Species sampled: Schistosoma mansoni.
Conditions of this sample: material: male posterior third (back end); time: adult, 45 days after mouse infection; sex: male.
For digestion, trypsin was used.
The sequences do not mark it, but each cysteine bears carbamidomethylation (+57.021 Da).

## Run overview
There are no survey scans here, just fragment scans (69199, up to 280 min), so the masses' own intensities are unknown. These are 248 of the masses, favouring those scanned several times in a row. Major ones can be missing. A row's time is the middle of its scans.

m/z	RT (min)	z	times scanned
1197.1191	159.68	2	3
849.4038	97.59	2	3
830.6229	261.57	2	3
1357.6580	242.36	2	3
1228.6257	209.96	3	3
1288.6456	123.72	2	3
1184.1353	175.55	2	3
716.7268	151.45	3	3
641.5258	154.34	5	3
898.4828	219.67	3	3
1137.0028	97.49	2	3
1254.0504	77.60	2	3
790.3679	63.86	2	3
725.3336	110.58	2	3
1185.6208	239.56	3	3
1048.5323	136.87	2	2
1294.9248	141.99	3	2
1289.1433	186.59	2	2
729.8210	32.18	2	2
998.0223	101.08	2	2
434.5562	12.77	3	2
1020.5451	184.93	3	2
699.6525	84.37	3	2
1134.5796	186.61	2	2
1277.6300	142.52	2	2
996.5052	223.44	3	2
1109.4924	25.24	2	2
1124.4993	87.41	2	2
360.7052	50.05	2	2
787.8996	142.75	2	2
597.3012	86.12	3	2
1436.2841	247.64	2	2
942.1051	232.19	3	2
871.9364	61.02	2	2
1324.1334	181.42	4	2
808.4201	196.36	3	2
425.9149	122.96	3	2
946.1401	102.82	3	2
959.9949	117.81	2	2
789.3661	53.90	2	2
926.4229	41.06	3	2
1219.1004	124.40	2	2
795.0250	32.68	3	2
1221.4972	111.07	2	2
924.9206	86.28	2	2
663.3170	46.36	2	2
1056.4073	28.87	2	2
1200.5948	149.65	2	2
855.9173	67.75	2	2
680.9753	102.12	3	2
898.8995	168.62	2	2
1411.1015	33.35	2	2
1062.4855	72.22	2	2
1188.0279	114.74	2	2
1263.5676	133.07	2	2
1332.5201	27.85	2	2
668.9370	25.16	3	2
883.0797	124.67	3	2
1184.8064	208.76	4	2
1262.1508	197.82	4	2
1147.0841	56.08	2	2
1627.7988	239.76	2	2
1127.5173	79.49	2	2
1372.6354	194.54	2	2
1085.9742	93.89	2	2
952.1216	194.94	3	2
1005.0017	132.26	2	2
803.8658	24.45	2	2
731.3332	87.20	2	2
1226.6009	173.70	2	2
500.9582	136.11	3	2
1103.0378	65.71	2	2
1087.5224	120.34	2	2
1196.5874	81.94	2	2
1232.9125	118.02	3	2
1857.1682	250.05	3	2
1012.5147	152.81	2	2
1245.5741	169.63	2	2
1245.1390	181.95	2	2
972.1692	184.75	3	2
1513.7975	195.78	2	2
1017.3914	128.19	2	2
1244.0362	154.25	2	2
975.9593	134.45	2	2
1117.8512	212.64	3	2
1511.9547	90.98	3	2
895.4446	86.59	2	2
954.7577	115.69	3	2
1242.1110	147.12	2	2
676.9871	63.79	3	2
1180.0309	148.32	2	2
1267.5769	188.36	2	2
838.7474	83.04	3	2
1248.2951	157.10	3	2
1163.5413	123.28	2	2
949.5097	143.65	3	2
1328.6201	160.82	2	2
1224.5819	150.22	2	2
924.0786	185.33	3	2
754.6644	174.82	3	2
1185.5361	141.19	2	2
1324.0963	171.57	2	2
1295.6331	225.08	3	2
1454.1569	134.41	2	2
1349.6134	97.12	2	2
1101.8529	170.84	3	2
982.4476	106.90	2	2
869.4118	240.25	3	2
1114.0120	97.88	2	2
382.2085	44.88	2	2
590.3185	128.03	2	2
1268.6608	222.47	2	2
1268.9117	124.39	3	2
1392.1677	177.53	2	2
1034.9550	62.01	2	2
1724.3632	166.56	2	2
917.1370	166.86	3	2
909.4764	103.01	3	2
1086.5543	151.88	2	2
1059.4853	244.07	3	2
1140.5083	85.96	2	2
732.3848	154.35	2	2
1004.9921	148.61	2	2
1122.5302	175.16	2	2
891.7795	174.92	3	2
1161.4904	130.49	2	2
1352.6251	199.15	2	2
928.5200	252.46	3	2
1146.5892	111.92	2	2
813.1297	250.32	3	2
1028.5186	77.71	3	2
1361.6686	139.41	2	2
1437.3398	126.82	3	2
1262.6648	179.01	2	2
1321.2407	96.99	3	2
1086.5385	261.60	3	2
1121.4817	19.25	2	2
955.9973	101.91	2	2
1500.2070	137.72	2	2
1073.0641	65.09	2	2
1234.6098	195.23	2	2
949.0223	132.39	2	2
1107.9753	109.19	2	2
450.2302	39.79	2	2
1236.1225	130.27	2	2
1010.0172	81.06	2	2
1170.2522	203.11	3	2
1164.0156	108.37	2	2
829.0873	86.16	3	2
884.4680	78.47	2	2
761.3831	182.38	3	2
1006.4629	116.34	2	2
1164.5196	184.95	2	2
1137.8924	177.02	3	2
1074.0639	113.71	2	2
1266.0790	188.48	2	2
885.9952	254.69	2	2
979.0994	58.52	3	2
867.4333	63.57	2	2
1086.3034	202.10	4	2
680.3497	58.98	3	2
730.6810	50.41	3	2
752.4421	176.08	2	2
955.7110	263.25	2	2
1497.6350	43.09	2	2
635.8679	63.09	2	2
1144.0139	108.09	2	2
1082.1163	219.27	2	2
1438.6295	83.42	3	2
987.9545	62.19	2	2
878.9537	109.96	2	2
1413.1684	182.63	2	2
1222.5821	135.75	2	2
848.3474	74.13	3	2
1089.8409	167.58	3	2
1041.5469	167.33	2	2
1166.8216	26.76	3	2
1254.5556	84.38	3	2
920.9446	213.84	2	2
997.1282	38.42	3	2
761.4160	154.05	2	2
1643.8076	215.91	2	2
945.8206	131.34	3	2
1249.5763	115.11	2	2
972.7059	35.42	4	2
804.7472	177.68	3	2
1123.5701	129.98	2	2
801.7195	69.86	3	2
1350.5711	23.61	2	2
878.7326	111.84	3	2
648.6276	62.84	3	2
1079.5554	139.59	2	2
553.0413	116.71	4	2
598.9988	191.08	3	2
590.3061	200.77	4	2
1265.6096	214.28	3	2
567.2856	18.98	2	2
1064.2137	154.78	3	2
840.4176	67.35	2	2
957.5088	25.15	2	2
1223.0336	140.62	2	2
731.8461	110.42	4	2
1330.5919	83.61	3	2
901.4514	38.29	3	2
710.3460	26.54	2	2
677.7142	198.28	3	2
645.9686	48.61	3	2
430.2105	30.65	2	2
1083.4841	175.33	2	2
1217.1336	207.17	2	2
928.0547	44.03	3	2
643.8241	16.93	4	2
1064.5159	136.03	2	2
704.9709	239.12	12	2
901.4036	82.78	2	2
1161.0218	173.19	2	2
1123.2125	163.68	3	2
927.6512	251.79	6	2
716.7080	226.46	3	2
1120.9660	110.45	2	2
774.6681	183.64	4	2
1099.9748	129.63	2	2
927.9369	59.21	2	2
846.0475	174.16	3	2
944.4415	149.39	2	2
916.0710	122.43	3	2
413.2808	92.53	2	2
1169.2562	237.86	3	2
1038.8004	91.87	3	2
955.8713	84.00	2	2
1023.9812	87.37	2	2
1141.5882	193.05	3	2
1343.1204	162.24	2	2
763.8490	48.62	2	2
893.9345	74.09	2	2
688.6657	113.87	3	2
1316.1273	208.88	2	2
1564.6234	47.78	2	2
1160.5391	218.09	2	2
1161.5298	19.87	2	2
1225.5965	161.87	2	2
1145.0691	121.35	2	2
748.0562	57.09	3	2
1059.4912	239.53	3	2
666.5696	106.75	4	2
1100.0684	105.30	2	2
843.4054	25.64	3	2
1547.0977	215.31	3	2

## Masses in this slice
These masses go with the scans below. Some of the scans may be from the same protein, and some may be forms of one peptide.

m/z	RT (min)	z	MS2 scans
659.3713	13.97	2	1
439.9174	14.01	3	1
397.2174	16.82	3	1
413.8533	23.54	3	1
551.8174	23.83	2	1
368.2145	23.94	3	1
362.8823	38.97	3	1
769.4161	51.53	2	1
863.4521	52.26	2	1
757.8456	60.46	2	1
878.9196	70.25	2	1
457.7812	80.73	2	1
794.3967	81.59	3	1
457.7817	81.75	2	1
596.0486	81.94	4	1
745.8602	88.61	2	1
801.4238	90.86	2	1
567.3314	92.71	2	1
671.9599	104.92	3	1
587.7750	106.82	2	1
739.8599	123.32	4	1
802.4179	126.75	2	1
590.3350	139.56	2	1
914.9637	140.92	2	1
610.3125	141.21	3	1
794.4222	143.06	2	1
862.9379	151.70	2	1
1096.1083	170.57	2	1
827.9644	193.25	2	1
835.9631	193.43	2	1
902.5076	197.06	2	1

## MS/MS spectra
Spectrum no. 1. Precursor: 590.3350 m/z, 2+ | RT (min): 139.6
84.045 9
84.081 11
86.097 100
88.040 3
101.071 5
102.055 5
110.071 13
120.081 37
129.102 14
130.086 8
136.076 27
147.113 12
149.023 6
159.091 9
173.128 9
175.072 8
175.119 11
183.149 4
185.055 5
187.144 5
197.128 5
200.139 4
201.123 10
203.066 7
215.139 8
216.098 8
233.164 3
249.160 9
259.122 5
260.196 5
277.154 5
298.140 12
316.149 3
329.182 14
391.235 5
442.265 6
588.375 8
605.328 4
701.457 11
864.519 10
Fragment assignments:
| m/z | ion |
|---|---|
| 147.113 | y1 +K |
| 260.196 | y2 +L |
| 588.375 | y5 +TNL |
| 701.457 | y6 +I |
| 864.519 | y7 +Y |
| 203.066 | b2 +DS |
| 316.149 | b3 +L |
| 129.102 | y1-H2O |
| 130.086 | y1-NH3 |
| 185.055 | b2-H2O |
| 298.140 | b3-H2O |
| 88.040 | a1 |
| 175.072 | a2 |
| 173.128 | internal SL-CO |
| 187.144 | internal IT-CO |
| 197.128 | internal IT-H2O |
| 201.123 | internal SL |
| 215.139 | internal IT |
| 216.098 | internal TN |
| 249.160 | internal LY-CO |
| 277.154 | internal LY |
| 329.182 | internal ITN |
| 442.265 | internal ITNL |
| 84.081 | imm K-NH3 |
| 86.097 | imm L/I |
| 136.076 | imm Y |
Call: DSLYITNLLK
Certainty: confident, 99%
Runners-up: nothing close
Protein: dihydropyrimidinase (A0A3Q0KUM2)

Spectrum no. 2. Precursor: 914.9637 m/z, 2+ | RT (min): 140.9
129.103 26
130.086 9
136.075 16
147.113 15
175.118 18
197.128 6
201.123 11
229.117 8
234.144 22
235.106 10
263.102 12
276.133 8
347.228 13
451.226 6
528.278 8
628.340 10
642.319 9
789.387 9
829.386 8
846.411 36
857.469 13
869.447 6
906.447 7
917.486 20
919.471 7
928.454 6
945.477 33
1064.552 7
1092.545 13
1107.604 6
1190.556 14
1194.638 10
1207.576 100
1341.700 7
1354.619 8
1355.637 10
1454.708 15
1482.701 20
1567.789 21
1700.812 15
Fragment assignments:
| m/z | ion |
|---|---|
| 147.113 | y1 +K |
| 234.144 | y2 +S |
| 347.228 | y3 +L |
| 528.278 | b4 |
| 642.319 | b5 +N |
| 789.387 | b6 +F |
| 846.411 | b7 +G |
| 945.477 | b8 +V |
| 1092.545 | b9 +F |
| 1207.576 | b10 +D |
| 1482.701 | b12 +FQ |
| 129.103 | y1-H2O |
| 130.086 | y1-NH3 |
| 829.386 | b7-NH3 |
| 928.454 | b8-NH3 |
| 1190.556 | b10-NH3 |
| 917.486 | a8 |
| 1064.552 | a9 |
| 1454.708 | a12 |
| 906.447 | precursor-NH3++ |
| 201.123 | internal LS |
| 235.106 | internal FD-CO |
| 263.102 | internal FD |
| 276.133 | internal FQ |
Call: RIEENFGVFDFQLSK
Certainty: confident, 99%
Runners-up: nothing close
Protein: Aldo-keto reductase, putative (G4LXS0)

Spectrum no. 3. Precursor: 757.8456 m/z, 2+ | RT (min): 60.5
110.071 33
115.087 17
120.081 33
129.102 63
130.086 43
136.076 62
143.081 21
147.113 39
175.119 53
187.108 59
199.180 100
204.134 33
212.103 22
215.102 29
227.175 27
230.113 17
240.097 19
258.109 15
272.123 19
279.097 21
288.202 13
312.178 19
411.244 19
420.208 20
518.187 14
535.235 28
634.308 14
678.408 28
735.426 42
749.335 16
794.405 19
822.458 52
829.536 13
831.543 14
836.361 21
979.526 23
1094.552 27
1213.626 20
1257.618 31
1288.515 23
Fragment assignments:
| m/z | ion |
|---|---|
| 147.113 | y1 +K |
| 204.134 | y2 +G |
| 420.208 | y4 +TD |
| 535.235 | y5 +D |
| 634.308 | y6 +V |
| 749.335 | y7 +D |
| 836.361 | y8 +S |
| 1288.515 | y12 |
| 227.175 | b2 +LI |
| 129.102 | y1-H2O |
| 130.086 | y1-NH3 |
| 187.108 | y2-NH3 |
| 199.180 | a2 |
| 215.102 | internal DV |
| 279.097 | internal DY |
| 136.076 | imm Y |
Call: LISSDYSDVDTDGK
Certainty: confident, 99%
Runners-up: nothing close
Protein: dihydropyrimidinase (A0A3Q0KUM2)

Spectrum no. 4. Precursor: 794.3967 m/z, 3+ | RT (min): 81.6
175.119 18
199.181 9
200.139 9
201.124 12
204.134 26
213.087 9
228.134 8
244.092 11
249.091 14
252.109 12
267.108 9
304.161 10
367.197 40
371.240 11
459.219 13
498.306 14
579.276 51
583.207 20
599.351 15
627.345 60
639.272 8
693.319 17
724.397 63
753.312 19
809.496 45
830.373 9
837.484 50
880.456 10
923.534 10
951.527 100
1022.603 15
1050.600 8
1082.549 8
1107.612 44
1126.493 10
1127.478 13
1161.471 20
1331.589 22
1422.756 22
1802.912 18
Fragment assignments:
| m/z | ion |
|---|---|
| 204.134 | y2 +GK |
| 367.197 | y3 +Y |
| 579.276 | y5 +PD |
| 693.319 | y6 +N |
| 830.373 | y7 +H |
| 1161.471 | y10 +SDE |
| 1331.589 | y12 +GL |
| 498.306 | b4 |
| 627.345 | b5 +E |
| 724.397 | b6 +P |
| 837.484 | b7 +I |
| 951.527 | b8 +N |
| 1050.600 | b9 +V |
| 1107.612 | b10 +G |
| 1422.756 | b13 +LSD |
| 1802.912 | b16 +EHN |
| 199.181 | a2 |
| 599.351 | a5 |
| 923.534 | a8 |
| 1022.603 | a9 |
| 200.139 | internal IN-CO |
| 201.124 | internal LS |
| 213.087 | internal PD |
| 228.134 | internal IN |
| 252.109 | internal HN |
| 267.108 | internal EH |
Call: LIRDEPINVGLSDEHNPDYGK
Certainty: confident, 99%
Runners-up: nothing close
Protein: Glycine amidinotransferase (A0A3Q0KNU0)

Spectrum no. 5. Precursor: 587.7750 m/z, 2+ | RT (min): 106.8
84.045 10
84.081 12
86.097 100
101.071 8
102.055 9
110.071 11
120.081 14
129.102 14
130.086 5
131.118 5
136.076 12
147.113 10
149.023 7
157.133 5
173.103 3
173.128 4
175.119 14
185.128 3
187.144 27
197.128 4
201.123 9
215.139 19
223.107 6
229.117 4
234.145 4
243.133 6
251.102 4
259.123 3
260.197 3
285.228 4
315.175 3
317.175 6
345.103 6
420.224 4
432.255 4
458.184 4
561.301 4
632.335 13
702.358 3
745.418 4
Fragment assignments:
| m/z | ion |
|---|---|
| 147.113 | y1 +K |
| 234.145 | y2 +S |
| 420.224 | y3 +W |
| 243.133 | b2 +LE |
| 129.102 | y1-H2O |
| 130.086 | y1-NH3 |
| 259.123 | y4-H2O++ |
| 215.139 | a2 |
| 223.107 | internal SY-CO |
| 251.102 | internal SY |
| 84.045 | imm E-H2O |
| 84.081 | imm K-NH3 |
| 86.097 | imm L/I |
| 102.055 | imm E |
| 120.081 | imm F |
| 136.076 | imm Y |
Call: LESYFDWSK
Certainty: confident, 99%
Runners-up: nothing close
Protein: Glycine amidinotransferase (A0A3Q0KNU0)

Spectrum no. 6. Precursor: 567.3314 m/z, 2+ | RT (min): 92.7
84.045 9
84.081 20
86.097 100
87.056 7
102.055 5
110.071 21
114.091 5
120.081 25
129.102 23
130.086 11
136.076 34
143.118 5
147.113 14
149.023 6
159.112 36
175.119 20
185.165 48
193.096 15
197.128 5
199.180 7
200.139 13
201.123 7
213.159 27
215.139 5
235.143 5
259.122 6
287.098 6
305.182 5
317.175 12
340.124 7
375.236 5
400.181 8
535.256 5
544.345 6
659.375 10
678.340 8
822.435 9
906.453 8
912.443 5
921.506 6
Fragment assignments:
| m/z | ion |
|---|---|
| 147.113 | y1 +K |
| 544.345 | y5 |
| 659.375 | y6 +N(deam) |
| 822.435 | y7 +Y |
| 921.506 | y8 +V |
| 213.159 | b2 +LV |
| 129.102 | y1-H2O |
| 130.086 | y1-NH3 |
| 185.165 | a2 |
| 287.098 | internal N(deam)GN |
| 400.181 | internal N(deam)GNL |
| 84.081 | imm K-NH3 |
| 86.097 | imm L/I |
| 87.056 | imm N |
| 136.076 | imm Y |
Call: LVVYN(deam)GNLIK
Certainty: confident, 98%
Runners-up: nothing close
Protein: dihydropyrimidinase (A0A3Q0KUM2)

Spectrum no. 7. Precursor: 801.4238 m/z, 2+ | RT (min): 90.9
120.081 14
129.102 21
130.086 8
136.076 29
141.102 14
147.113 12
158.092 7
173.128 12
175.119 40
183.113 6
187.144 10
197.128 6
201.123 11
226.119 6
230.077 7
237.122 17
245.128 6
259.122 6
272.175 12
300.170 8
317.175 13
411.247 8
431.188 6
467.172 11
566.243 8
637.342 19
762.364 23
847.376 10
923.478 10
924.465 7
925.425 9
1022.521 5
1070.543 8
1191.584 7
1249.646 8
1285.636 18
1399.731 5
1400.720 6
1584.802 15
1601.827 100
Fragment assignments:
| m/z | ion |
|---|---|
| 175.119 | y1 +R |
| 411.247 | y3 +HV |
| 637.342 | y5 +PE |
| 300.170 | b2 +LW |
| 1191.584 | b9 |
| 158.092 | y1-NH3 |
| 923.478 | y7-NH3 |
| 1070.543 | y8-NH3 |
| 1285.636 | y10-NH3 |
| 272.175 | a2 |
| 1601.827 | precursor |
| 120.081 | imm F |
Call: LWNTFFRPEHVR
Certainty: probable, 90%
Runners-up: nothing close
Protein: Aldo-keto reductase, putative (G4LXS0)

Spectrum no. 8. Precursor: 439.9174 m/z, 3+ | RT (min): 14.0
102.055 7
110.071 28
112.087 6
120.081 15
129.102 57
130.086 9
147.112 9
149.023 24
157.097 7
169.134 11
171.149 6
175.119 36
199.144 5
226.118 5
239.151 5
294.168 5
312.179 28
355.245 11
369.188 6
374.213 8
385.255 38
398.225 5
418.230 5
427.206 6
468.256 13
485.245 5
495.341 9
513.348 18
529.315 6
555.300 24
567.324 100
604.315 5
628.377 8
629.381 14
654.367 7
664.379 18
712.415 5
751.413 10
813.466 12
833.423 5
Fragment assignments:
| m/z | ion |
|---|---|
| 147.112 | y1 +K |
| 555.300 | y4 +DHR |
| 654.367 | y5 +V |
| 751.413 | y6 +P |
| 199.144 | b2 +VV |
| 355.245 | b3 +R |
| 567.324 | b5 +PD |
| 664.379 | b6 +P |
| 129.102 | y1-H2O |
| 130.086 | y1-NH3 |
| 171.149 | a2 |
| 369.188 | internal RPD |
| 468.256 | internal VRPD |
| 110.071 | imm H |
| 112.087 | imm R-NH3 |
Call: VVRPDPVDHRK
Certainty: confident, 99%
Runners-up: nothing close
Protein: Glycine amidinotransferase (A0A3Q0KNU0)

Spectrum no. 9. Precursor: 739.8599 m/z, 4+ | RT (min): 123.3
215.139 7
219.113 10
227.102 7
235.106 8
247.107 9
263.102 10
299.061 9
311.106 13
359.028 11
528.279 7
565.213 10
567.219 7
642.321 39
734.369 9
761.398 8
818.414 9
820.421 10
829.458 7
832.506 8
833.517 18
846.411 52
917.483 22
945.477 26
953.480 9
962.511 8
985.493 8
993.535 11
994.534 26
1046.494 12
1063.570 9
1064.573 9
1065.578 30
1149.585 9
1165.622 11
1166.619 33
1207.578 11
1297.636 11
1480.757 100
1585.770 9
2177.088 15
Against scan 2, this peptide measures about 1127.50 Da heavier. Shared peaks include scan 2's b4, b5, b7, b8 and b10.
Fragment assignments:
| m/z | ion |
|---|---|
| 528.279 | b4 |
| 642.321 | b5 +N |
| 846.411 | b7 +FG |
| 945.477 | b8 +V |
| 1207.578 | b10 +FD |
| 1297.636 | y11-CH4SO |
| 1585.770 | y13-NH3 |
| 818.414 | a7 |
| 917.483 | a8 |
Call: RIEENFGVFDFQLSKEEM(ox)HELNTK
Certainty: possible, 60%
Runners-up: nothing close
Protein: Aldo-keto reductase, putative (G4LXS0), if the peptide is right

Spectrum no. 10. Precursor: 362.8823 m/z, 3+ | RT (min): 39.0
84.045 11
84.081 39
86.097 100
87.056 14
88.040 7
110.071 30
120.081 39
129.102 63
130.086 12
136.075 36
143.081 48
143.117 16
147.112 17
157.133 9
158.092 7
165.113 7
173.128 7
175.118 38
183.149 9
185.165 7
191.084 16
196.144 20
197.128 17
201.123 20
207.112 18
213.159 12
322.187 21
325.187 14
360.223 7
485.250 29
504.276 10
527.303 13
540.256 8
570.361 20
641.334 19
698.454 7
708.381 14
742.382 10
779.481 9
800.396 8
Fragment assignments:
| m/z | ion |
|---|---|
| 147.112 | y1 +K |
| 360.223 | y3 +NV |
| 570.361 | y5 +PI |
| 698.454 | y6 +K |
| 129.102 | y1-H2O |
| 130.086 | y1-NH3 |
| 191.084 | a2 |
| 325.187 | internal PIN |
| 84.081 | imm K-NH3 |
| 86.097 | imm L/I |
| 87.056 | imm N |
Call: SMGIKPINVK
Certainty: probable, 90%
Runners-up: nothing close
Protein: Glycine amidinotransferase (A0A3Q0KNU0)

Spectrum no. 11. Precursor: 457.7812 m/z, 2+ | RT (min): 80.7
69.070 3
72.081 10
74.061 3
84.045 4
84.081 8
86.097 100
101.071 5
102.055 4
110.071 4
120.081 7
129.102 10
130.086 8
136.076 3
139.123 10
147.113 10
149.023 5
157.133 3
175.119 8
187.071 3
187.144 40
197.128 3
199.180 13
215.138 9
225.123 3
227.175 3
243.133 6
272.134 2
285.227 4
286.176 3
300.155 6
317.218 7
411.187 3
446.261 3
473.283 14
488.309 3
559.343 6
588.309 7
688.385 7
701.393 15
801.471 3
Fragment assignments:
| m/z | ion |
|---|---|
| 147.113 | y1 +K |
| 317.218 | y3 +GI |
| 446.261 | y4 +E |
| 559.343 | y5 +L |
| 688.385 | y6 +E |
| 801.471 | y7 +L |
| 227.175 | b2 +IL |
| 129.102 | y1-H2O |
| 130.086 | y1-NH3 |
| 199.180 | a2 |
| 187.071 | internal EG |
| 215.138 | internal LE-CO |
| 225.123 | internal LE-H2O |
| 243.133 | internal LE |
| 300.155 | internal LEG |
| 84.045 | imm E-H2O |
| 84.081 | imm K-NH3 |
| 86.097 | imm L/I |
| 102.055 | imm E |
Call: ILELEGIK
Certainty: confident, 99%
Runners-up: nothing close
Protein: Glycine amidinotransferase (A0A3Q0KNU0)

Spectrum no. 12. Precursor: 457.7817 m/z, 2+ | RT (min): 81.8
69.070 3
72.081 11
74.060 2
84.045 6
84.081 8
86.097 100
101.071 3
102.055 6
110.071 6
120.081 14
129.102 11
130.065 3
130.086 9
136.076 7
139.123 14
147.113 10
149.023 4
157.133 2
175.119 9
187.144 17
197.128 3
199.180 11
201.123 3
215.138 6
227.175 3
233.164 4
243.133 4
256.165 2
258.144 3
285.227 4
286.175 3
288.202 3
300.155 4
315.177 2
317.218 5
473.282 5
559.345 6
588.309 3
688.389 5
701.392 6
The same precursor as scan 11. Recurring here: scan 11's b2, y1, y3, y5 and y6.
Fragment assignments:
| m/z | ion |
|---|---|
| 147.113 | y1 +K |
| 317.218 | y3 +GI |
| 559.345 | y5 +LE |
| 688.389 | y6 +E |
| 227.175 | b2 +IL |
| 129.102 | y1-H2O |
| 130.086 | y1-NH3 |
| 199.180 | a2 |
| 215.138 | internal LE-CO |
| 243.133 | internal LE |
| 300.155 | internal LEG |
| 84.045 | imm E-H2O |
| 84.081 | imm K-NH3 |
| 86.097 | imm L/I |
| 102.055 | imm E |
Call: ILELEGIK
Certainty: confident, 99%
Runners-up: nothing close
Protein: Glycine amidinotransferase (A0A3Q0KNU0)

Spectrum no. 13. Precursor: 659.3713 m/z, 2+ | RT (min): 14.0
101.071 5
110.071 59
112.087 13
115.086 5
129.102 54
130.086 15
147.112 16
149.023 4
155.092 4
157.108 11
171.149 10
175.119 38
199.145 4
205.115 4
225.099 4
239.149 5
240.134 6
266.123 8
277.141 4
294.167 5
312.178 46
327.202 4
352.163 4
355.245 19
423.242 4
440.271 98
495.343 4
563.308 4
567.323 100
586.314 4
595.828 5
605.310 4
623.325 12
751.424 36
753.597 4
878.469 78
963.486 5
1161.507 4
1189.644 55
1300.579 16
The same neutral mass as scan 8, at another charge and at about the same time. Recurring here: that scan's b2, b3, b5, y1 and y6.
Fragment assignments:
| m/z | ion |
|---|---|
| 147.112 | y1 +K |
| 440.271 | y3 +HR |
| 751.424 | y6 +PVD |
| 963.486 | y8 +PD |
| 199.145 | b2 +VV |
| 355.245 | b3 +R |
| 567.323 | b5 +PD |
| 878.469 | b8 +PVD |
| 586.314 | b10++ +HR |
| 129.102 | y1-H2O |
| 130.086 | y1-NH3 |
| 423.242 | y3-NH3 |
| 171.149 | a2 |
| 294.167 | internal HR |
| 352.163 | internal VDH |
| 605.310 | internal PVDHR |
| 110.071 | imm H |
| 112.087 | imm R-NH3 |
Call: VVRPDPVDHRK
Certainty: confident, 99%
Runners-up: nothing close
Protein: Glycine amidinotransferase (A0A3Q0KNU0)

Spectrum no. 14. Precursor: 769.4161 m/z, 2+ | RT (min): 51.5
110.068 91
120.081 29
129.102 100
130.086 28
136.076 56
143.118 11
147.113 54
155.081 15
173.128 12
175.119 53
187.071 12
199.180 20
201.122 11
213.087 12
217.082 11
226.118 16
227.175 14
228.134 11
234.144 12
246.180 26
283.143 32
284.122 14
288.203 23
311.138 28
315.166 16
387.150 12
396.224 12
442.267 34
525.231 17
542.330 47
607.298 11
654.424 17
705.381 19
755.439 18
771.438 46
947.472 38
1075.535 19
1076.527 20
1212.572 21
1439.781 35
Fragment assignments:
| m/z | ion |
|---|---|
| 175.119 | y1 +R |
| 947.472 | y9 |
| 1075.535 | y10 +Q |
| 227.175 | b2 +LL |
| 1076.527 | b10-H2O |
| 199.180 | a2 |
Call: LLVHQSQAGCVIGR
Certainty: probable, 90%
Runners-up: nothing close
Protein: Putative heterogeneous nuclear ribonucleoprotein k (G4VAG9)

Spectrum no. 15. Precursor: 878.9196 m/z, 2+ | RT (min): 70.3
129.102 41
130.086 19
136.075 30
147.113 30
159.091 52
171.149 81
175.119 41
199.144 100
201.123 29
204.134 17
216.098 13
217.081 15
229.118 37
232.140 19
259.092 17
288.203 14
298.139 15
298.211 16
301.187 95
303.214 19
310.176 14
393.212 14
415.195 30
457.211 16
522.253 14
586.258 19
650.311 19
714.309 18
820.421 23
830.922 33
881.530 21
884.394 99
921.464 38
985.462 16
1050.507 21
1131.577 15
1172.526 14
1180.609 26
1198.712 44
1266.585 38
Fragment assignments:
| m/z | ion |
|---|---|
| 147.113 | y1 +K |
| 310.176 | y2 +Y |
| 457.211 | y3 +M(ox) |
| 586.258 | y4 +E |
| 714.309 | y5 +Q |
| 985.462 | y8 +TGI |
| 199.144 | b2 +VV |
| 298.211 | b3 +V |
| 129.102 | y1-H2O |
| 130.086 | y1-NH3 |
| 393.212 | y3-CH4SO |
| 522.253 | y4-CH4SO |
| 650.311 | y5-CH4SO |
| 820.421 | y7-CH4SO |
| 921.464 | y8-CH4SO |
| 1050.507 | y9-CH4SO |
| 1266.585 | y11-CH4SO |
| 171.149 | a2 |
| 136.075 | imm Y |
Call: VVVESEETGIQEM(ox)YK
Certainty: confident, 99%
Runners-up: nothing close
Protein: Glycine amidinotransferase (A0A3Q0KNU0)

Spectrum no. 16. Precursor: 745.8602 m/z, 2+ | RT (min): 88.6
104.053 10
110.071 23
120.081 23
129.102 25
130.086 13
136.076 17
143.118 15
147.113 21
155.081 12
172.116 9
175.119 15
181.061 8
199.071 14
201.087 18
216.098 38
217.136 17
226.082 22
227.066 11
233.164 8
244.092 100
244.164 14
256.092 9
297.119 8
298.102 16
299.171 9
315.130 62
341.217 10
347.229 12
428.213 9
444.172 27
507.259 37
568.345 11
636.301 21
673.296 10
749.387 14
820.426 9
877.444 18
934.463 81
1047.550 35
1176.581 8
Fragment assignments:
| m/z | ion |
|---|---|
| 147.113 | y1 +K |
| 347.229 | y3 +SL |
| 507.259 | y4 +C |
| 636.301 | y5 +E |
| 749.387 | y6 +L |
| 820.426 | y7 +A |
| 877.444 | y8 +G |
| 934.463 | y9 +G |
| 1047.550 | y10 +I |
| 1176.581 | y11 +E |
| 244.092 | b2 +NE |
| 315.130 | b3 +A |
| 444.172 | b4 +E |
| 129.102 | y1-H2O |
| 130.086 | y1-NH3 |
| 226.082 | b2-H2O |
| 227.066 | b2-NH3 |
| 297.119 | b3-H2O |
| 298.102 | b3-NH3 |
| 216.098 | a2 |
| 201.087 | internal EA |
| 299.171 | internal IGGA |
Call: NEAEIGGALECSLK
Certainty: confident, 99%
Runners-up: nothing close
Protein: Aldo-keto reductase, putative (G4LXS0)

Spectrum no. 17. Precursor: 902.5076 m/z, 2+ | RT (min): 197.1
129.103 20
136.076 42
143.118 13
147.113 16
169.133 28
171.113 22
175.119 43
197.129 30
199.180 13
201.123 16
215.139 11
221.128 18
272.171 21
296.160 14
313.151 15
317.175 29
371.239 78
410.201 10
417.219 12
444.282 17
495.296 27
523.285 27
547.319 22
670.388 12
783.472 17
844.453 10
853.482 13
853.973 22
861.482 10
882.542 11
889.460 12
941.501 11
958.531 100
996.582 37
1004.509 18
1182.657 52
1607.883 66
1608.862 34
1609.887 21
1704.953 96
Fragment assignments:
| m/z | ion |
|---|---|
| 175.119 | y1 +R |
| 272.171 | y2 +P |
| 371.239 | y3 +V |
| 670.388 | y6 +LAD |
| 783.472 | y7 +I |
| 882.542 | y8 +V |
| 996.582 | y9 +N |
| 1182.657 | y10 +W |
| 1607.883 | y14 |
| 1704.953 | y15 +P |
| 197.129 | b2 +VP |
| 844.453 | y15-NH3++ |
| 169.133 | a2 |
| 296.160 | internal PPT |
| 313.151 | internal PTN |
| 410.201 | internal PPTN |
| 523.285 | internal PPTNI |
Call: VPPTNIWNVILADVPR
Certainty: likely, 75%
Runners-up: nothing close

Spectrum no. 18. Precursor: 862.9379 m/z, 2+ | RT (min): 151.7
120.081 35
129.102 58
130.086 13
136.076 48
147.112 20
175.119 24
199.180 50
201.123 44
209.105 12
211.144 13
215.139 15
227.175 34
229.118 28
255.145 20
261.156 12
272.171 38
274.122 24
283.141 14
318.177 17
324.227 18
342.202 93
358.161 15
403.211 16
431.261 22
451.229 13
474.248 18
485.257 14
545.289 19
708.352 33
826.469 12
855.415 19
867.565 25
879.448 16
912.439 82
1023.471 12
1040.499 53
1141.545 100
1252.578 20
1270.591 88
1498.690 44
Fragment assignments:
| m/z | ion |
|---|---|
| 175.119 | y1 +R |
| 272.171 | y2 +P |
| 403.211 | y3 +M |
| 474.248 | y4 +A |
| 545.289 | y5 +A |
| 708.352 | y6 +Y |
| 855.415 | y7 +F |
| 912.439 | y8 +G |
| 1040.499 | y9 +Q |
| 1141.545 | y10 +T |
| 1270.591 | y11 +E |
| 1498.690 | y13 +DI |
| 227.175 | b2 +LL |
| 342.202 | b3 +D |
| 255.145 | y2-NH3 |
| 1023.471 | y9-NH3 |
| 1252.578 | y11-H2O |
| 199.180 | a2 |
| 201.123 | internal LD-CO |
| 229.118 | internal LD |
| 274.122 | internal AAM |
| 358.161 | internal DIE |
| 120.081 | imm F |
| 136.076 | imm Y |
Call: LLDIETQGFYAAMPR
Certainty: confident, 99%
Runners-up: nothing close
Protein: Glycine amidinotransferase (A0A3Q0KNU0)
Looks chimeric with: KELDNLLQDEQIAHAPILILGNK (3+), giving y1 147.112, y2 261.156, y3 318.177, y4 431.261, b7 826.469, y8 867.565

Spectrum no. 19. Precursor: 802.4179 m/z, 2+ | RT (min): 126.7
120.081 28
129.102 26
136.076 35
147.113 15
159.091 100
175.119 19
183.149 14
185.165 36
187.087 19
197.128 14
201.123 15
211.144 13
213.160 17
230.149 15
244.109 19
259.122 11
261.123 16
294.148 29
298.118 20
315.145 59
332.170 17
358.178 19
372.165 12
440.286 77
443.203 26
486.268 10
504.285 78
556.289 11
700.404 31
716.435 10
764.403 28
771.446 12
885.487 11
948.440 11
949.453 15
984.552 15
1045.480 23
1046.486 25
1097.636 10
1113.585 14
Fragment assignments:
| m/z | ion |
|---|---|
| 147.113 | y1 +K |
| 294.148 | y2 +M(ox) |
| 504.285 | y4 +PL |
| 764.403 | y6 +PY |
| 315.145 | b3 +AGW |
| 443.203 | b4 +Q |
| 556.289 | b5 +I |
| 129.102 | y1-H2O |
| 230.149 | y2-CH4SO |
| 440.286 | y4-CH4SO |
| 700.404 | y6-CH4SO |
| 885.487 | y8-CH4SO |
| 984.552 | y9-CH4SO |
| 1097.636 | y10-CH4SO |
| 358.178 | internal PYP |
| 372.165 | internal GWQ |
| 136.076 | imm Y |
| 159.091 | imm W |
Call: AGWQIVNAPYPLM(ox)K
Certainty: confident, 99%
Runners-up: nothing close
Protein: Glycine amidinotransferase (A0A3Q0KNU0)

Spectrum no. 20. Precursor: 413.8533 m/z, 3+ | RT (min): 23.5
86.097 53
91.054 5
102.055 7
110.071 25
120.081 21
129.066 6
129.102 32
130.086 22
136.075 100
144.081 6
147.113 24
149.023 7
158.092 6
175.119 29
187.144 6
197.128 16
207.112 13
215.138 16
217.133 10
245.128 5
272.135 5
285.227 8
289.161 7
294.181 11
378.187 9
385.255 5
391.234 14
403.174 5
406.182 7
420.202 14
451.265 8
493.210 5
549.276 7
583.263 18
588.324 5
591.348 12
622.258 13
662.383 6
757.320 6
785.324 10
Fragment assignments:
| m/z | ion |
|---|---|
| 147.113 | y1 +K |
| 294.181 | y2 +F |
| 391.234 | y3 +P |
| 129.102 | y1-H2O |
| 130.086 | y1-NH3 |
| 406.182 | b4-CH4SO |
| 622.258 | b6-CH4SO |
| 785.324 | b7-CH4SO |
| 102.055 | imm E |
| 110.071 | imm H |
| 120.081 | imm F |
| 136.075 | imm Y |
Call: M(ox)ANHSEYPFK
Certainty: probable, 90%
Runners-up: nothing close
Protein: Aldo-keto reductase, putative (G4LXS0)

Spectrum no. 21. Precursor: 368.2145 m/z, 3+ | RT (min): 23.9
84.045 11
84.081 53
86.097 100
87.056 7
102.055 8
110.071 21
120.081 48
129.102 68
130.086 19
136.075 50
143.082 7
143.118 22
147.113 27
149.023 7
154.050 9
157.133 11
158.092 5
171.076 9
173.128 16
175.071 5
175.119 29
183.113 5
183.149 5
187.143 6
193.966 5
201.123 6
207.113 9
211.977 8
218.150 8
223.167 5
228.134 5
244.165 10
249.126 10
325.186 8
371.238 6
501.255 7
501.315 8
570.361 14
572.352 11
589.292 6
Fragment assignments:
| m/z | ion |
|---|---|
| 147.113 | y1 +K |
| 570.361 | y5 |
| 129.102 | y1-H2O |
| 130.086 | y1-NH3 |
| 171.076 | b2-CH4SO |
| 325.186 | internal PIN |
| 84.081 | imm K-NH3 |
| 86.097 | imm L/I |
| 87.056 | imm N |
Call: SM(ox)GIKPINVK
Certainty: possible, 60%
Runners-up: nothing close
Protein: Glycine amidinotransferase (A0A3Q0KNU0), if the peptide is right

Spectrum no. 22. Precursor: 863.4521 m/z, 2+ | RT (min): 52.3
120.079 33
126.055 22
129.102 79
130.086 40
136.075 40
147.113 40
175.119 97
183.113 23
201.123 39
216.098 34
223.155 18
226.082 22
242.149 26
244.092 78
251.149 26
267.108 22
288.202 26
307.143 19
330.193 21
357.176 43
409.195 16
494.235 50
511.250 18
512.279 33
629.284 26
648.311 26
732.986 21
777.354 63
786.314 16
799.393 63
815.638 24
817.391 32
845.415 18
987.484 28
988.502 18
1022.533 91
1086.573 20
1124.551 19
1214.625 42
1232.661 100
Fragment assignments:
| m/z | ion |
|---|---|
| 147.113 | y1 +K |
| 512.279 | y4 +HEV |
| 1022.533 | y9 |
| 1232.661 | y11 +PI |
| 244.092 | b2 +NE |
| 357.176 | b3 +I |
| 494.235 | b4 +H |
| 1214.625 | b11 |
| 129.102 | y1-H2O |
| 130.086 | y1-NH3 |
| 226.082 | b2-H2O |
| 216.098 | a2 |
| 511.250 | internal PLNAD |
| 648.311 | internal PLNADH |
Call: NEIHPIPLNADHEVK
Certainty: probable, 90%
Runners-up: nothing close
Protein: dihydropyrimidinase (A0A3Q0KUM2)

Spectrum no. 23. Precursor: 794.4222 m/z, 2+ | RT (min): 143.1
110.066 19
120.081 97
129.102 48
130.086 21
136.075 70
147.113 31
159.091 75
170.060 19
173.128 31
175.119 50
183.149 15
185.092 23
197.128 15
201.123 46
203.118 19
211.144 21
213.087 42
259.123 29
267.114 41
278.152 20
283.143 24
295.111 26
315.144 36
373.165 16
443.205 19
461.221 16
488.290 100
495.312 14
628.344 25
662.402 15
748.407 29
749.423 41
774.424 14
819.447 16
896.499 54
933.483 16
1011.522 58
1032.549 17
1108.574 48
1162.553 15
Compared with scan 19, this peptide measures about 15.99 Da lighter. The peaks in common include scan 19's b3, b4 and y1. Shifted by that mass: that scan's y2 to 278.152, y4 to 488.290, y6 to 748.407.
Fragment assignments:
| m/z | ion |
|---|---|
| 147.113 | y1 +K |
| 278.152 | y2 +M |
| 488.290 | y4 +PL |
| 748.407 | y6 +PY |
| 819.447 | y7 +A |
| 933.483 | y8 +N |
| 1032.549 | y9 +V |
| 315.144 | b3 +AGW |
| 443.205 | b4 +Q |
| 129.102 | y1-H2O |
| 130.086 | y1-NH3 |
| 136.075 | imm Y |
| 159.091 | imm W |
Call: AGWQIVNAPYPLMK
Certainty: confident, 99%
Runners-up: nothing close
Protein: Glycine amidinotransferase (A0A3Q0KNU0)

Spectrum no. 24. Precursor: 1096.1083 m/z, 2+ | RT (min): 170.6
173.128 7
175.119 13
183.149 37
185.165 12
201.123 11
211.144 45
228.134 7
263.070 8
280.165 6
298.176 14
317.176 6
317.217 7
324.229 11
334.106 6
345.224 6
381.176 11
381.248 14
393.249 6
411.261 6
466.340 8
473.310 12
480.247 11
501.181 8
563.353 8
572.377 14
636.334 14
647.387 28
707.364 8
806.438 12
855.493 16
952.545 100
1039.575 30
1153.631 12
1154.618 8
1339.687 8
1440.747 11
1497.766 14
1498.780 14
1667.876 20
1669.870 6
Fragment assignments:
| m/z | ion |
|---|---|
| 317.217 | y3 +AVK |
| 473.310 | y5 +GV |
| 572.377 | y6 +V |
| 855.493 | y9 +PGE |
| 952.545 | y10 +P |
| 1039.575 | y11 +S |
| 1153.631 | y12 +N |
| 1339.687 | y13 +W |
| 1440.747 | y14 +T |
| 1497.766 | y15 +G |
| 1667.876 | y17 +GL |
| 201.123 | b2 +SI |
| 298.176 | b3 +P |
| 411.261 | b4 +I |
| 280.165 | b3-H2O |
| 393.249 | b4-H2O |
| 563.353 | b6-H2O |
| 173.128 | a2 |
| 183.149 | internal IP-CO |
| 211.144 | internal IP |
| 228.134 | internal GLG |
| 324.229 | internal IPI |
| 381.176 | internal PPGE |
| 381.248 | internal PIIG |
| 480.247 | internal PPGEV |
| 1498.780 | y15 M+1 |
Call: SIPIIGLGTWNSPPGEVGVAVK
Certainty: confident, 99%
Runners-up: nothing close
Protein: Aldo-keto reductase, putative (G4LXS0)

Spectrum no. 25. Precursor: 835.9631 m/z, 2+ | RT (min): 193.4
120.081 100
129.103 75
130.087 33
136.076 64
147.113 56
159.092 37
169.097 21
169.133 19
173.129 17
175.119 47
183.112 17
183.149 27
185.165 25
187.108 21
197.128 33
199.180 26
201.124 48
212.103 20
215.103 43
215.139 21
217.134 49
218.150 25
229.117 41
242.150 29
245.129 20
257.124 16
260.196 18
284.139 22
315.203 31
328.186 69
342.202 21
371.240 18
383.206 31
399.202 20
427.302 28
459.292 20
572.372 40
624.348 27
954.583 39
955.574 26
Fragment assignments:
| m/z | ion |
|---|---|
| 147.113 | y1 +K |
| 218.150 | y2 +A |
| 459.292 | y4 +QI |
| 572.372 | y5 +L |
| 954.583 | y8 +PWV |
| 215.103 | b2 +VD |
| 328.186 | b3 +L |
| 129.103 | y1-H2O |
| 130.087 | y1-NH3 |
| 201.124 | y2-NH3 |
| 187.108 | a2 |
| 342.202 | internal DLL |
| 383.206 | internal PWV |
| 624.348 | internal PWVLQ |
| 159.092 | imm W |
Call: VDLLM(ox)EPWVLQIAK
Certainty: confident, 99%
Runners-up: nothing close
Protein: Aldo-keto reductase, putative (G4LXS0)

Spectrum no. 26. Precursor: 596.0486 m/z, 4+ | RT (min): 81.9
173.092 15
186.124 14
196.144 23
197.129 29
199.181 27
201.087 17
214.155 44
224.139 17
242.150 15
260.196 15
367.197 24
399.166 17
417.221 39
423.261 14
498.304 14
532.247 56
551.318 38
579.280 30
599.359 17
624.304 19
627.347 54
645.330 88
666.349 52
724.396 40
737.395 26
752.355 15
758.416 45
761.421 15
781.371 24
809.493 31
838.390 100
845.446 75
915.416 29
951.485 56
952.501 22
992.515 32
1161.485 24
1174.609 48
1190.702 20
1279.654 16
Same neutral mass as scan 4, in a different charge state and at about the same time. Shared peaks include scan 4's b4, b5, b6, y3, y5 and y10.
Fragment assignments:
| m/z | ion |
|---|---|
| 367.197 | y3 +YGK |
| 579.280 | y5 +PD |
| 1161.485 | y10 |
| 498.304 | b4 |
| 627.347 | b5 +E |
| 724.396 | b6 +P |
| 186.124 | y2-H2O |
| 199.181 | a2 |
Call: LIRDEPINVGLSDEHNPDYGK
Certainty: probable, 90%
Runners-up: nothing close
Protein: Glycine amidinotransferase (A0A3Q0KNU0)

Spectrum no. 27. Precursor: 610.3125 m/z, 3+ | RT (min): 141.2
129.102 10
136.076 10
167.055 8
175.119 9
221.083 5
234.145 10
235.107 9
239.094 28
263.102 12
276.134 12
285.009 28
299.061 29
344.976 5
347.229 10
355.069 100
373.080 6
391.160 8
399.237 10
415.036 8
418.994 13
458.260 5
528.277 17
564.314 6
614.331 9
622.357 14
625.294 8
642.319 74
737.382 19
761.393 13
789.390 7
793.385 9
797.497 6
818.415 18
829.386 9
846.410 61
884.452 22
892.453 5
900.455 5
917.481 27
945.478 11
The same neutral mass as scan 2, at another charge and at about the same time. Shared peaks include that scan's b4, b5, b6, b7, b8, y2 and y3.
Fragment assignments:
| m/z | ion |
|---|---|
| 234.145 | y2 +SK |
| 347.229 | y3 +L |
| 622.357 | y5 +FQ |
| 737.382 | y6 +D |
| 884.452 | y7 +F |
| 399.237 | b3 +RIE |
| 528.277 | b4 +E |
| 642.319 | b5 +N |
| 789.390 | b6 +F |
| 846.410 | b7 +G |
| 945.478 | b8 +V |
| 129.102 | y1-H2O |
| 458.260 | y4-NH3 |
| 625.294 | b5-NH3 |
| 829.386 | b7-NH3 |
| 761.393 | a6 |
| 818.415 | a7 |
| 917.481 | a8 |
| 235.107 | internal FD-CO |
| 263.102 | internal FD |
| 276.134 | internal FQ |
| 391.160 | internal ENF |
Call: RIEENFGVFDFQLSK
Certainty: confident, 99%
Runners-up: nothing close
Protein: Aldo-keto reductase, putative (G4LXS0)

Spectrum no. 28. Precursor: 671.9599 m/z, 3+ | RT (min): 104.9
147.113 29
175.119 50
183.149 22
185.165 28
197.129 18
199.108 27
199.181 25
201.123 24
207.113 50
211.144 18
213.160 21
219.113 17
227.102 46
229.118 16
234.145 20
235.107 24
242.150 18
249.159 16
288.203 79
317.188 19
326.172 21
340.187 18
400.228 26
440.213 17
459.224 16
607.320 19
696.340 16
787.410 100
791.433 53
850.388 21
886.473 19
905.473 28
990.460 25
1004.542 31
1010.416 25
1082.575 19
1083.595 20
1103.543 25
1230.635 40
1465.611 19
Fragment assignments:
| m/z | ion |
|---|---|
| 175.119 | y1 +R |
| 288.203 | y2 +I |
| 850.388 | y6 |
| 1010.416 | y7 +C |
| 1465.611 | y12 |
| 235.107 | b2 +YA |
| 207.113 | a2 |
Call: YANSIGGGFHCWTCDIR
Certainty: probable, 90%
Runners-up: nothing close
Protein: Glycine amidinotransferase (A0A3Q0KNU0)

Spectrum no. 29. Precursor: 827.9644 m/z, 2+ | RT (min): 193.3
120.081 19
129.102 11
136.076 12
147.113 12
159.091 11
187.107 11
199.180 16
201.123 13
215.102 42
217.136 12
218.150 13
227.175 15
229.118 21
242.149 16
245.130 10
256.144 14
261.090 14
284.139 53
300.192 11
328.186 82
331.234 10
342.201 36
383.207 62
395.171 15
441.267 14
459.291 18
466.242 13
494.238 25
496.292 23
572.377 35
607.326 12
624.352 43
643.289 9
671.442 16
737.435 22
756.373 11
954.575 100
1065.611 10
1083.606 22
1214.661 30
Compared with scan 25, the neutral mass is about 16.00 Da lighter. The peaks in common include scan 25's b2, b3, y1, y2, y4, y5 and y8.
Fragment assignments:
| m/z | ion |
|---|---|
| 147.113 | y1 +K |
| 218.150 | y2 +A |
| 331.234 | y3 +I |
| 459.291 | y4 +Q |
| 572.377 | y5 +L |
| 671.442 | y6 +V |
| 954.575 | y8 +PW |
| 1083.606 | y9 +E |
| 1214.661 | y10 +M |
| 215.102 | b2 +VD |
| 328.186 | b3 +L |
| 441.267 | b4 +L |
| 129.102 | y1-H2O |
| 201.123 | y2-NH3 |
| 1065.611 | y9-H2O |
| 187.107 | a2 |
| 300.192 | a3 |
| 199.180 | internal LL-CO |
| 217.136 | internal LM-CO |
| 227.175 | internal LL |
| 229.118 | internal DL |
| 242.149 | internal LQ |
| 245.130 | internal LM |
| 256.144 | internal PW-CO |
| 261.090 | internal ME |
| 284.139 | internal PW |
| 342.201 | internal DLL |
| 383.207 | internal PWV |
| 496.292 | internal PWVL |
| 624.352 | internal PWVLQ |
| 737.435 | internal PWVLQI |
| 159.091 | imm W |
Call: VDLLMEPWVLQIAK
Certainty: confident, 99%
Runners-up: nothing close
Protein: Aldo-keto reductase, putative (G4LXS0)

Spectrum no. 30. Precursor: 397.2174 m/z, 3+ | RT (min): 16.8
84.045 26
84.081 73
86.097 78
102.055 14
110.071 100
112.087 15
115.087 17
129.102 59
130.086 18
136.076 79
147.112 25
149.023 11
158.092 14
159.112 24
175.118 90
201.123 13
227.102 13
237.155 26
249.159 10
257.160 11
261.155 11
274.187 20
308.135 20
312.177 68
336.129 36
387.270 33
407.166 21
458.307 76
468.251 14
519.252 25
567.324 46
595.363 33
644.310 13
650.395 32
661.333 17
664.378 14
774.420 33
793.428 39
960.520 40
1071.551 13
Fragment assignments:
| m/z | ion |
|---|---|
| 175.118 | y1 +R |
| 312.177 | y2 +H |
| 567.324 | b5 |
| 664.378 | b6 +P |
| 158.092 | y1-NH3 |
| 110.071 | imm H |
| 112.087 | imm R-NH3 |
Call: VVRPDPVDHR
Certainty: probable, 90%
Runners-up: nothing close
Protein: Glycine amidinotransferase (A0A3Q0KNU0)

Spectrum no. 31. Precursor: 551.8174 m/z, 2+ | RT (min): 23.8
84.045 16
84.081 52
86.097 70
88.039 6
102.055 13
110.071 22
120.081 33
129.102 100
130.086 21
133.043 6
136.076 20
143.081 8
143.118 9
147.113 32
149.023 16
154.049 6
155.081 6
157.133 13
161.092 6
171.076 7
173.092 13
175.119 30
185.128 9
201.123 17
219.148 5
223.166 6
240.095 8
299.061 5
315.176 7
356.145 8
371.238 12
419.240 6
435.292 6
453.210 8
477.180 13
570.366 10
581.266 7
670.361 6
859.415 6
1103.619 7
Fragment assignments:
| m/z | ion |
|---|---|
| 147.113 | y1 +K |
| 570.366 | y5 |
| 129.102 | y1-H2O |
| 130.086 | y1-NH3 |
| 171.076 | b2-CH4SO |
| 84.081 | imm K-NH3 |
| 86.097 | imm L/I |
Call: SM(ox)GIKPINVK
Certainty: possible, 60%
Runners-up: nothing close
Protein: Glycine amidinotransferase (A0A3Q0KNU0), if the peptide is right

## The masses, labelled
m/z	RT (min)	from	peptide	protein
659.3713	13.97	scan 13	VVRPDPVDHRK	Glycine amidinotransferase (A0A3Q0KNU0)
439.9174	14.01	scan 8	VVRPDPVDHRK	Glycine amidinotransferase (A0A3Q0KNU0)
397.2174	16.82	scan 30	VVRPDPVDHR	Glycine amidinotransferase (A0A3Q0KNU0)
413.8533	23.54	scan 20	M(ox)ANHSEYPFK	Aldo-keto reductase, putative (G4LXS0)
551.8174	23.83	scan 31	SM(ox)GIKPINVK (uncertain)	Glycine amidinotransferase (A0A3Q0KNU0), if the peptide is right
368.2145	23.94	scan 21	SM(ox)GIKPINVK (uncertain)	Glycine amidinotransferase (A0A3Q0KNU0), if the peptide is right
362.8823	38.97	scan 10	SMGIKPINVK	Glycine amidinotransferase (A0A3Q0KNU0)
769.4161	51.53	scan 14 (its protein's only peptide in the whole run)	LLVHQSQAGCVIGR	Putative heterogeneous nuclear ribonucleoprotein k (G4VAG9) (rests on one peptide)
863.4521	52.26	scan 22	NEIHPIPLNADHEVK	dihydropyrimidinase (A0A3Q0KUM2)
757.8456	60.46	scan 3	LISSDYSDVDTDGK	dihydropyrimidinase (A0A3Q0KUM2)
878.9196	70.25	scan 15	VVVESEETGIQEM(ox)YK	Glycine amidinotransferase (A0A3Q0KNU0)
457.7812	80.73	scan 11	ILELEGIK	Glycine amidinotransferase (A0A3Q0KNU0)
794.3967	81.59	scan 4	LIRDEPINVGLSDEHNPDYGK	Glycine amidinotransferase (A0A3Q0KNU0)
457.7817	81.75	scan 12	ILELEGIK	Glycine amidinotransferase (A0A3Q0KNU0)
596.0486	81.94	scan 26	LIRDEPINVGLSDEHNPDYGK	Glycine amidinotransferase (A0A3Q0KNU0)
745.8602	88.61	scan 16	NEAEIGGALECSLK	Aldo-keto reductase, putative (G4LXS0)
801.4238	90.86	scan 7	LWNTFFRPEHVR	Aldo-keto reductase, putative (G4LXS0)
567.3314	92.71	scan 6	LVVYN(deam)GNLIK	dihydropyrimidinase (A0A3Q0KUM2)
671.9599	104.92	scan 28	YANSIGGGFHCWTCDIR	Glycine amidinotransferase (A0A3Q0KNU0)
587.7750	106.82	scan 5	LESYFDWSK	Glycine amidinotransferase (A0A3Q0KNU0)
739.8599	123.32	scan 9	RIEENFGVFDFQLSKEEM(ox)HELNTK (uncertain)	Aldo-keto reductase, putative (G4LXS0), if the peptide is right
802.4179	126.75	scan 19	AGWQIVNAPYPLM(ox)K	Glycine amidinotransferase (A0A3Q0KNU0)
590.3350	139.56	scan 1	DSLYITNLLK	dihydropyrimidinase (A0A3Q0KUM2)
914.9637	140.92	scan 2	RIEENFGVFDFQLSK	Aldo-keto reductase, putative (G4LXS0)
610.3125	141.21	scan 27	RIEENFGVFDFQLSK	Aldo-keto reductase, putative (G4LXS0)
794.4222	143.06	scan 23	AGWQIVNAPYPLMK	Glycine amidinotransferase (A0A3Q0KNU0)
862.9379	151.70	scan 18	LLDIETQGFYAAMPR	Glycine amidinotransferase (A0A3Q0KNU0)
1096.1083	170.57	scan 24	SIPIIGLGTWNSPPGEVGVAVK	Aldo-keto reductase, putative (G4LXS0)
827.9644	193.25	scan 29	VDLLMEPWVLQIAK	Aldo-keto reductase, putative (G4LXS0)
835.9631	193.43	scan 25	VDLLM(ox)EPWVLQIAK	Aldo-keto reductase, putative (G4LXS0)
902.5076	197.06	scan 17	VPPTNIWNVILADVPR (uncertain)	-

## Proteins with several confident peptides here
- Scans 1, 3, 6 and 22: 4 peptides of dihydropyrimidinase (A0A3Q0KUM2). These scans cover residues 26-40, 229-238, 353-366 and 449-458 of its 606 residues.
- Scans 2, 7, 16, 20, 24, 25, 27 and 29: 6 peptides of Aldo-keto reductase, putative (G4LXS0). These scans cover residues 11-32, 50-63, 78-89, 220-233, 263-277 and 298-307 of its 310 residues. Scan 9 may belong here too.
- Scans 4, 5, 8, 10, 11, 12, 13, 15, 18, 19, 23, 26, 28 and 30: 10 peptides of Glycine amidinotransferase (A0A3Q0KNU0). These scans cover residues 118-136, 140-154, 207-227, 317-330, 354-378, 381-397 and 402-410 of its 416 residues. Scans 21 and 31 may belong here too.